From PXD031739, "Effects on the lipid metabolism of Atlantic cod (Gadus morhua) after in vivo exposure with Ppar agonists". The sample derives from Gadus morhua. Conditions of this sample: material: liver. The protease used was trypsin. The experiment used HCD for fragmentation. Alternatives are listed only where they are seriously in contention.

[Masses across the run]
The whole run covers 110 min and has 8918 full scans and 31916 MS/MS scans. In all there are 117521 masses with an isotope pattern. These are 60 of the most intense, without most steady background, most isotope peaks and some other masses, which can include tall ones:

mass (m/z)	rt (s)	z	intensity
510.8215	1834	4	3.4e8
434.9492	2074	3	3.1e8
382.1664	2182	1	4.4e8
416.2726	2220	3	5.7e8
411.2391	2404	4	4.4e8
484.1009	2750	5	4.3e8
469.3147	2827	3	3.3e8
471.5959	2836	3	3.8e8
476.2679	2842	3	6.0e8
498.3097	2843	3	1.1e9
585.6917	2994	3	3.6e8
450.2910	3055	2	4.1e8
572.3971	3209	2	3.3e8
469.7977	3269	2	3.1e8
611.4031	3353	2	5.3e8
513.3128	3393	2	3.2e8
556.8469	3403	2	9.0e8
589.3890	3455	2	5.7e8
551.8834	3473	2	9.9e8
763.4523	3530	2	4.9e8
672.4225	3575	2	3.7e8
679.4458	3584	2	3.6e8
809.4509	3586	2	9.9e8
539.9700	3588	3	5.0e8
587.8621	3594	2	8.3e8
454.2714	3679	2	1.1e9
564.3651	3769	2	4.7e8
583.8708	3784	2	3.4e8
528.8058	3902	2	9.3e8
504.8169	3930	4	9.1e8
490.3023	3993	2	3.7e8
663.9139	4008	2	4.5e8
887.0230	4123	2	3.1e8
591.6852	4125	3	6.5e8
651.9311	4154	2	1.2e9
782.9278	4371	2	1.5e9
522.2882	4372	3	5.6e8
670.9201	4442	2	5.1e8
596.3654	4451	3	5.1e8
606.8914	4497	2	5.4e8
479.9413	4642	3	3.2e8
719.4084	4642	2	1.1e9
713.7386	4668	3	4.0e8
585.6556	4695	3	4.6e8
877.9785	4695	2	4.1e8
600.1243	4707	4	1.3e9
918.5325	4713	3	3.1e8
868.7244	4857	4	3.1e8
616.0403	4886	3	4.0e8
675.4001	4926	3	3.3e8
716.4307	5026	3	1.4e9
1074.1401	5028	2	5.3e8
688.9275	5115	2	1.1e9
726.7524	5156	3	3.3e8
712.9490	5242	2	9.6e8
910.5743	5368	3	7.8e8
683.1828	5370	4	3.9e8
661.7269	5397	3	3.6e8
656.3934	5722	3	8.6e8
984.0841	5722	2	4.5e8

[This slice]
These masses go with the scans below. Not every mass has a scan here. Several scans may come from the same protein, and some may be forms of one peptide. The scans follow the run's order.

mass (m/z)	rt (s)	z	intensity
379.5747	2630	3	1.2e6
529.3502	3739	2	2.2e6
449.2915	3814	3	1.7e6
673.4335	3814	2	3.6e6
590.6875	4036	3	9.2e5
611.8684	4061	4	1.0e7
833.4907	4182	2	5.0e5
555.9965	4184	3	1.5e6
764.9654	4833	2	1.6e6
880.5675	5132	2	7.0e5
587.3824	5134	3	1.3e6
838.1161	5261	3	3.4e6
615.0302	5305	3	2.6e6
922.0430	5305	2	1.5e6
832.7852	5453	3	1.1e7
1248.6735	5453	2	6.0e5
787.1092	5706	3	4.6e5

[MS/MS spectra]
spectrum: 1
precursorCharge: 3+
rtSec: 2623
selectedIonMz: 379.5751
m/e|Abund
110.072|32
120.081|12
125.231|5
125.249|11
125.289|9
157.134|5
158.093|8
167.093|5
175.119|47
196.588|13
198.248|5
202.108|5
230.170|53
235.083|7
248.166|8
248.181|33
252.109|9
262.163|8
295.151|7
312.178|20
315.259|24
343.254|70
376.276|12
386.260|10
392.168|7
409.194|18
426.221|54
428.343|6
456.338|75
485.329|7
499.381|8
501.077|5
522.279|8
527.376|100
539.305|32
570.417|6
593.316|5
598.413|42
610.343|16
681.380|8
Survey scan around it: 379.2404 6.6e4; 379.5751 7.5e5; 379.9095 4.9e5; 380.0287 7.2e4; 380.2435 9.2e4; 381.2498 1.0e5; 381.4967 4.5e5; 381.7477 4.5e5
Fragment matches: 110.07 is immonium H | 158.09 is y1-NH3+ | 175.12 is y1+ | 230.17 is whole tag | 252.11 is internal NH | 295.15 is y2-NH3+ | 312.18 is y2+ | 315.26 is a1+ | 343.25 is b1+ | 409.19 is y3-NH3+ | 426.22 is y3+ | 428.34 is a2+ | 456.34 is b2+ | 499.38 is a3+ | 522.28 is y4-NH3+ | 527.38 is b3+ | 539.31 is y4+ | 570.42 is a4+ | 593.32 is y5-NH3+ | 598.41 is b4+ | 610.34 is y5+ | 681.38 is y6+
Best hit: [TMT6plex]-ILAALNHR (confidence 0.99)

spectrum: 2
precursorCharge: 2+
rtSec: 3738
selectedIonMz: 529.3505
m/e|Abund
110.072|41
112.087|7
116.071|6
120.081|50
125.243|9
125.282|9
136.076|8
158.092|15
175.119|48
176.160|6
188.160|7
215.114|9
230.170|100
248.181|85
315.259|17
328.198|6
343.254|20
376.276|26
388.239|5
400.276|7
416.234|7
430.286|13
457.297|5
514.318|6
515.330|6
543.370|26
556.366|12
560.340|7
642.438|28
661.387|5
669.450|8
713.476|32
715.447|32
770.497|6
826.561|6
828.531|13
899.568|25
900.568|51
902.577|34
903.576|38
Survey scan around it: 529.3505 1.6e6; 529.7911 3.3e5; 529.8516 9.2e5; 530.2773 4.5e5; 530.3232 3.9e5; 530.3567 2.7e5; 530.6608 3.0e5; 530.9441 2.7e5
Fragment matches: 112.09 is immonium R-NH3 | 158.09 is y1-NH3+ | 175.12 is y1+ | 215.11 is y2-NH3+ | 230.17 is whole tag | 315.26 is a1+ | 328.20 is y3-NH3+ | 343.25 is b1+ | 430.29 is b2+ | 515.33 is y5+ | 543.37 is b3+ | 642.44 is b4+ | 713.48 is b5+ | 715.45 is y7+ | 826.56 is b6+
Best hit: [TMT6plex]-ISLVALGR (confidence 0.60); alternatively [TMT6plex]-LSLVALGR (confidence 0.35)

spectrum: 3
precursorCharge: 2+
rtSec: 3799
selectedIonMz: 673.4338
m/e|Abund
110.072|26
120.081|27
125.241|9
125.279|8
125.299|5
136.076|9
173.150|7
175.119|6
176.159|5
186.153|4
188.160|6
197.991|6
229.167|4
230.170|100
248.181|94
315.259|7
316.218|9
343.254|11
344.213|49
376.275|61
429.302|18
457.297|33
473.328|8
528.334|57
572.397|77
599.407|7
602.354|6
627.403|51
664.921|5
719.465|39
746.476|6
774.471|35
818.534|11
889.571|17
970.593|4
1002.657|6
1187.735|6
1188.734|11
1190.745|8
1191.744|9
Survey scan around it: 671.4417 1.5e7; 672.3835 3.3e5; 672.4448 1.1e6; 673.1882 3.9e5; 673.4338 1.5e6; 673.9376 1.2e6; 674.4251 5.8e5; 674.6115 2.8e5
Fragment matches: 120.08 is immonium F | 230.17 is whole tag | 316.22 is a1+ | 344.21 is b1+ | 376.28 is y1+ | 429.30 is a2+ | 457.30 is b2+ | 528.33 is b3+ | 572.40 is y3+ | 599.41 is a4+ | 627.40 is b4+ | 664.92 is p-NH3++ | 719.47 is y4+ | 746.48 is a5+ | 774.47 is b5+ | 818.53 is y5+ | 889.57 is y6+ | 970.59 is b7+ | 1002.66 is y7+
Best hit: [TMT6plex]-NIAVFPVK[TMT6plex] (confidence 0.99)

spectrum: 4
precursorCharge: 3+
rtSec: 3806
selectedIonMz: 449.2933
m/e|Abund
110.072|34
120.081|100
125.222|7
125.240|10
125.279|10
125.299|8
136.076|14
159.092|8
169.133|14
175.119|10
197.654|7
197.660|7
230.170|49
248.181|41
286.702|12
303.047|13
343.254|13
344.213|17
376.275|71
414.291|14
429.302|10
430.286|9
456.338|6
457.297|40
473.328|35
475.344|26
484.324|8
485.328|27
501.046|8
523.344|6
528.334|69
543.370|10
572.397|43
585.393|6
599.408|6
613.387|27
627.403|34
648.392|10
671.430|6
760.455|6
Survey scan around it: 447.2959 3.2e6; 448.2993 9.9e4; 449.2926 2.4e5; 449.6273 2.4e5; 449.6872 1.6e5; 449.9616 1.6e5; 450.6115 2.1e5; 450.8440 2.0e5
Same neutral mass as scan 3, at another charge and at about the same time. Recurring here: that scan's b1+, b2+, b3+, b4+, y1+ and y3+.
Fragment matches: 120.08 is immonium F | 230.17 is whole tag | 286.70 is y3++ | 344.21 is b1+ | 376.28 is y1+ | 429.30 is a2+ | 457.30 is b2+ | 475.34 is y2+ | 528.33 is b3+ | 572.40 is y3+ | 599.41 is a4+ | 627.40 is b4+
Best hit: [TMT6plex]-NIAVFPVK[TMT6plex] (confidence 0.99)

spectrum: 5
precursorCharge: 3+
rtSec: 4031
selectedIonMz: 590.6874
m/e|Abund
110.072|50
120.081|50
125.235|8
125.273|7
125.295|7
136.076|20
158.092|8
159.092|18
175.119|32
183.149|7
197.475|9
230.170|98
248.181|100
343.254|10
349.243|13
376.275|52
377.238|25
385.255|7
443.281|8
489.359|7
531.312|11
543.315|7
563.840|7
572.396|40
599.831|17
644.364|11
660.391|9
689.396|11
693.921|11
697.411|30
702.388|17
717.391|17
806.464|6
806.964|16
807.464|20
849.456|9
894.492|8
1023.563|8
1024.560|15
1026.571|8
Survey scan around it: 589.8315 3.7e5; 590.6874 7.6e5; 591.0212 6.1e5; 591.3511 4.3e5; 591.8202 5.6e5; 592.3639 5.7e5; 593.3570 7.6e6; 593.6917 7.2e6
Fragment matches: 120.08 is immonium F | 159.09 is immonium W | 230.17 is whole tag | 349.24 is a1+ | 376.28 is y1+ | 377.24 is b1+ | 531.31 is b3+ | 572.40 is y3+ | 599.83 is b8++ | 689.40 is a4+ | 697.41 is y10++ | 717.39 is b4+
Best hit: [TMT6plex]-FPGWPIRDPVK[TMT6plex] (confidence 0.99)

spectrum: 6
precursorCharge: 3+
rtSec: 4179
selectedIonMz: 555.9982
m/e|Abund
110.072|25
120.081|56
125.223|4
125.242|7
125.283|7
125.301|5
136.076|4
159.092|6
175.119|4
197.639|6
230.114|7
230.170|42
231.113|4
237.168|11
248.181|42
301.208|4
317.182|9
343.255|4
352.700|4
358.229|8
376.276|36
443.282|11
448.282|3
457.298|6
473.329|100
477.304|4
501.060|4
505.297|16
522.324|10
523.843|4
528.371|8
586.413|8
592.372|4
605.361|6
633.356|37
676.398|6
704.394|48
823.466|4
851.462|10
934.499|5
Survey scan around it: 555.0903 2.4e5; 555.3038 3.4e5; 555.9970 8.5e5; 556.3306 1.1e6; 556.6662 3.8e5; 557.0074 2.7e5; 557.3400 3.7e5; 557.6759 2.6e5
Fragment matches: 120.08 is immonium F | 230.11 is internal TQ | 230.17 is whole tag | 237.17 is y2++ | 301.21 is b1+ | 358.23 is b2+ | 376.28 is y1+ | 473.33 is y2+ | 477.30 is a3+ | 505.30 is b3+ | 586.41 is y3+ | 605.36 is a4+ | 633.36 is b4+ | 676.40 is a5+ | 704.39 is b5+ | 823.47 is a6+ | 851.46 is b6+ | 934.50 is b7-H2O+
Best hit: [TMT6plex]-AGFQAFTQLPK[TMT6plex] (confidence 0.99)

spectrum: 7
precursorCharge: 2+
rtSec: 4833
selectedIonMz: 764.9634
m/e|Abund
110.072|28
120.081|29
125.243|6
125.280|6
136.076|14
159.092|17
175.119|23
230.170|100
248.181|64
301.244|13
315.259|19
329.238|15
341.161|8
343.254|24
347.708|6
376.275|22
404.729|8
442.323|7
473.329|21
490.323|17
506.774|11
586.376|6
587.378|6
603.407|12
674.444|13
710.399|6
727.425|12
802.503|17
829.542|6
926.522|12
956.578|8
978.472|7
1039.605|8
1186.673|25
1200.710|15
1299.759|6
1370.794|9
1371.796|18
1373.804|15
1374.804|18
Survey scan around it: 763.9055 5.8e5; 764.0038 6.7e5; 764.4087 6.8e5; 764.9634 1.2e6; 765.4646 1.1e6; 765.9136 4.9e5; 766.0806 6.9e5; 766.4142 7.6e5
Fragment matches: 120.08 is immonium F | 159.09 is immonium W | 175.12 is y1+ | 230.17 is whole tag | 315.26 is a1+ | 341.16 is internal PGW | 343.25 is b1+ | 490.32 is b2+ | 603.41 is b3+ | 674.44 is b4+ | 710.40 is y6-NH3+ | 727.43 is y6+ | 802.50 is b5+ | 926.52 is y8+ | 956.58 is b7+ | 1039.61 is y9+ | 1186.67 is y10+
Best hit: [TMT6plex]-IFIAQPGWVLR (confidence 0.99)

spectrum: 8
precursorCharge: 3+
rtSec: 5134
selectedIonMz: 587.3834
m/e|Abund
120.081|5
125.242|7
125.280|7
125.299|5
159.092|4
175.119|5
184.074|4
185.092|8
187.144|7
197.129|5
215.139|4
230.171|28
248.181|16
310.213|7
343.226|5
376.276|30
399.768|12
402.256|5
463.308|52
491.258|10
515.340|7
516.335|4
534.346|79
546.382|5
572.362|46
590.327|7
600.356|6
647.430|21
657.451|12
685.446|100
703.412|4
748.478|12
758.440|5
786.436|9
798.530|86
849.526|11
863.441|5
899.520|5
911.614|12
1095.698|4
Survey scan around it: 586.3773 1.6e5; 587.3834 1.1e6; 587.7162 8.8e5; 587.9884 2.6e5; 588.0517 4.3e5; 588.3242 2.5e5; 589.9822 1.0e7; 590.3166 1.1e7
Fragment matches: 187.14 is internal TI-CO | 197.13 is internal TI-H2O | 215.14 is internal TI | 230.17 is whole tag | 376.28 is y1+ | 402.26 is b2+ | 463.31 is y2+ | 515.34 is b3+ | 516.34 is y3-H2O+ | 534.35 is y3+ | 572.36 is b4+ | 647.43 is y4+ | 657.45 is a5+ | 685.45 is b5+ | 748.48 is y5+ | 798.53 is b6+ | 849.53 is y6+ | 911.61 is b7+ | 1095.70 is b9-H2O+
Best hit: [TMT6plex]-ATIGILITTIASK[TMT6plex] (confidence 0.99)

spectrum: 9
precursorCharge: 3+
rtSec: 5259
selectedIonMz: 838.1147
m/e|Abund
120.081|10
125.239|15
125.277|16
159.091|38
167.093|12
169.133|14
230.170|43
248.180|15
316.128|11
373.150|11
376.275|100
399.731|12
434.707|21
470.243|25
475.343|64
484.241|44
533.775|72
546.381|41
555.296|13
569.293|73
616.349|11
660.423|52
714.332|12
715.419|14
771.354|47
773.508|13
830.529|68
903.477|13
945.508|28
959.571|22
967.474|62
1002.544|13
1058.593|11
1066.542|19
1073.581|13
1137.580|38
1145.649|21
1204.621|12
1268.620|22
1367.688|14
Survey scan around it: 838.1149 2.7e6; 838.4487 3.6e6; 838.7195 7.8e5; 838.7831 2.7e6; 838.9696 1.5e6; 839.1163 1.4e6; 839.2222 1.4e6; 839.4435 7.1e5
Fragment matches: 159.09 is immonium W | 230.17 is whole tag | 316.13 is internal WE | 373.15 is internal WEG | 376.28 is y1+ | 475.34 is y2+ | 546.38 is y3+ | 660.42 is y4+ | 714.33 is b4+ | 771.35 is b5+ | 773.51 is y5+ | 830.53 is y6+ | 903.48 is b7-CH4SO+ | 959.57 is y7+ | 967.47 is b7+ | 1002.54 is b8-CH4SO+ | 1066.54 is b8+ | 1073.58 is b9-CH4SO+ | 1137.58 is b9+ | 1145.65 is y8+ | 1204.62 is b10-CH4SO+ | 1268.62 is b10+ | 1367.69 is b11+
Best hit: [TMT6plex]-YM[Oxidation]SSGPVVAMVWEGLNAVK[TMT6plex] (confidence 0.99)

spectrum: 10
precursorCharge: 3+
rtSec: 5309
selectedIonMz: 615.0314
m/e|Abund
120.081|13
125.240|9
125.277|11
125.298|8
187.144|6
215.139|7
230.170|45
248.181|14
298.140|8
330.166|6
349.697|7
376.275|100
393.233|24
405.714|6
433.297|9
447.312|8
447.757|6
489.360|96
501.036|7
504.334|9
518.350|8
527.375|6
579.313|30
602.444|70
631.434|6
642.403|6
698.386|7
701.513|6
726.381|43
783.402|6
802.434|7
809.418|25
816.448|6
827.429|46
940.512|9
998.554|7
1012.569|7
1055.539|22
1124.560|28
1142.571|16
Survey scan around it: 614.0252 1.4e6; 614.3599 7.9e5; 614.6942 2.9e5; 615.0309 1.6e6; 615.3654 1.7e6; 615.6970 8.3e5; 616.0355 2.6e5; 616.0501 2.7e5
Fragment matches: 120.08 is immonium F | 187.14 is internal TL-CO | 215.14 is internal TL | 230.17 is whole tag | 330.17 is internal TLD | 376.28 is y1+ | 393.23 is b1+ | 489.36 is y2+ | 579.31 is b2+ | 602.44 is y3+ | 698.39 is a3+ | 701.51 is y4+ | 726.38 is b3+ | 809.42 is b4-H2O+ | 827.43 is b4+ | 940.51 is b5+ | 1055.54 is b6+ | 1124.56 is b7-H2O+ | 1142.57 is b7+
Best hit: [TMT6plex]-YWFTLDSVLLK[TMT6plex] (confidence 0.99)

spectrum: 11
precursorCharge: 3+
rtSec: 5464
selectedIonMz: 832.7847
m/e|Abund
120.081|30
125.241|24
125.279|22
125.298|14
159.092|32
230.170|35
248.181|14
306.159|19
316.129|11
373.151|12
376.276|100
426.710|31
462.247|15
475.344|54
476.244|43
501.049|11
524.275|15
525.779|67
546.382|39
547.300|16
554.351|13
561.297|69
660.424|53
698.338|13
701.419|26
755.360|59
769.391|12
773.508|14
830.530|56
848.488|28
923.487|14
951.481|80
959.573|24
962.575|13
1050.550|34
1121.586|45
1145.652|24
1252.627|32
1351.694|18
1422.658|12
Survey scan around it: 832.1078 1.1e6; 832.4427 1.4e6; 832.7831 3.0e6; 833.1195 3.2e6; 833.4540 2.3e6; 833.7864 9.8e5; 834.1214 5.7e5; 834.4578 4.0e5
Compared with scan 9, this peptide measures about 15.99 Da lighter. The peaks in common include that scan's y1+, y2+, y3+, y4+, y5+, y6+, y7+ and y8+. Moved by the same mass: that scan's b4+ to 698.34, b5+ to 755.36, b7+ to 951.48, b8+ to 1050.55, b9+ to 1121.59.
Fragment matches: 159.09 is immonium W | 230.17 is whole tag | 316.13 is internal WE | 373.15 is internal WEG | 376.28 is y1+ | 475.34 is y2+ | 524.28 is b2+ | 546.38 is y3+ | 660.42 is y4+ | 698.34 is b4+ | 755.36 is b5+ | 773.51 is y5+ | 830.53 is y6+ | 923.49 is a7+ | 951.48 is b7+ | 959.57 is y7+ | 1050.55 is b8+ | 1121.59 is b9+ | 1145.65 is y8+ | 1252.63 is b10+ | 1351.69 is b11+
Best hit: [TMT6plex]-YMSSGPVVAMVWEGLNAVK[TMT6plex] (confidence 0.99)

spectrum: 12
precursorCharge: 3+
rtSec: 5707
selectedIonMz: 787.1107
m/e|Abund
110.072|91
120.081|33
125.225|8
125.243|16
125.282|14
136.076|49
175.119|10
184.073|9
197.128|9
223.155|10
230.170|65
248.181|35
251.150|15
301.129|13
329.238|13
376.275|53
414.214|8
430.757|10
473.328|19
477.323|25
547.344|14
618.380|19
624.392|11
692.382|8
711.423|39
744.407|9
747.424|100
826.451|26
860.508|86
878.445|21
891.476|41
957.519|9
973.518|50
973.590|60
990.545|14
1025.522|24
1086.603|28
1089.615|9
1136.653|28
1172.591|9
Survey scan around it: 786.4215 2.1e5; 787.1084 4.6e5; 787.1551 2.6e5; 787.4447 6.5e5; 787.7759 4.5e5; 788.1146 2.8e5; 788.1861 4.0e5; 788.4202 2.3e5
Fragment matches: 110.07 is immonium H | 120.08 is immonium F | 136.08 is immonium Y | 223.16 is internal HL-CO | 230.17 is whole tag | 251.15 is internal HL | 301.13 is internal YH | 329.24 is b1+ | 376.28 is y1+ | 414.21 is internal IYH | 477.32 is y2+ | 547.34 is b3+ | 618.38 is b4+ | 624.39 is y3+ | 711.42 is y4+ | 747.42 is b5+ | 826.45 is y5+ | 860.51 is b6+ | 973.52 is y6+ | 973.59 is b7+ | 1086.60 is y7+ | 1136.65 is b8+
Best hit: [TMT6plex]-VFAAEIIYHLFDSFTK[TMT6plex] (confidence 0.99)
Probably co-isolated: [TMT6plex]-NFTLADVVVFPC[Carbamidomethyl]IAYVFR [z=3] - 175.12 is y1+ | 891.48 is b6+ | 990.55 is b7+ | 1025.52 is y8+ | 1089.62 is b8+ | 1172.59 is y9+

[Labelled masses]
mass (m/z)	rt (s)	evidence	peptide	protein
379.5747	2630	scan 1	[TMT6plex]-ILAALNHR	dnajc13
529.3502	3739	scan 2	[TMT6plex]-ISLVALGR (I or L uncertain)	dnajc13
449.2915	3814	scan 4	[TMT6plex]-NIAVFPVK[TMT6plex]	eif5b
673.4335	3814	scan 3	[TMT6plex]-NIAVFPVK[TMT6plex]	eif5b
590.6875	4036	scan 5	[TMT6plex]-FPGWPIRDPVK[TMT6plex]	dnajc13
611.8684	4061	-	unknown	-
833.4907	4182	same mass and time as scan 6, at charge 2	[TMT6plex]-AGFQAFTQLPK[TMT6plex]	dnajc13
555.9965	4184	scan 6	[TMT6plex]-AGFQAFTQLPK[TMT6plex]	dnajc13
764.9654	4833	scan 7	[TMT6plex]-IFIAQPGWVLR	dnajc13
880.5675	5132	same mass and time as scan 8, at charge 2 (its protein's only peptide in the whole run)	[TMT6plex]-ATIGILITTIASK[TMT6plex]	Transportin 2b (A0A8C5F8A0) (rests on one peptide)
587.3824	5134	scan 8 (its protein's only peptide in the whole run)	[TMT6plex]-ATIGILITTIASK[TMT6plex]	Transportin 2b (A0A8C5F8A0) (rests on one peptide)
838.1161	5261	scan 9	[TMT6plex]-YM[Oxidation]SSGPVVAMVWEGLNAVK[TMT6plex]	Nucleoside diphosphate kinase (A0A8C5B9U3)
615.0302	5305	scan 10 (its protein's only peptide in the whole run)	[TMT6plex]-YWFTLDSVLLK[TMT6plex]	ATPase H+ transporting accessory protein 1b (A0A8C4YZK0) (rests on one peptide)
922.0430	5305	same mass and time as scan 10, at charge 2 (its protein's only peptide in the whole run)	[TMT6plex]-YWFTLDSVLLK[TMT6plex]	ATPase H+ transporting accessory protein 1b (A0A8C4YZK0) (rests on one peptide)
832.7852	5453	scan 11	[TMT6plex]-YMSSGPVVAMVWEGLNAVK[TMT6plex]	Nucleoside diphosphate kinase (A0A8C5B9U3)
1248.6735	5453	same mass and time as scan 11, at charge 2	[TMT6plex]-YMSSGPVVAMVWEGLNAVK[TMT6plex]	Nucleoside diphosphate kinase (A0A8C5B9U3)
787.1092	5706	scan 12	[TMT6plex]-VFAAEIIYHLFDSFTK[TMT6plex]	eif5b

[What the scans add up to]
- Scans 1, 2, 5, 6 and 7: 5 peptides of J domain-containing protein (dnajc13, A0A8C4Z5B5). These scans cover residues 464-474, 1307-1317, 1621-1628, 2044-2054 and 2111-2118 of its 2297 residues.
- Scans 3, 4 and 12: 2 peptides of Eukaryotic translation initiation factor 5B (eif5b, A0A8C5B0S2). These scans cover residues 986-1001 and 1016-1023 of its 1150 residues.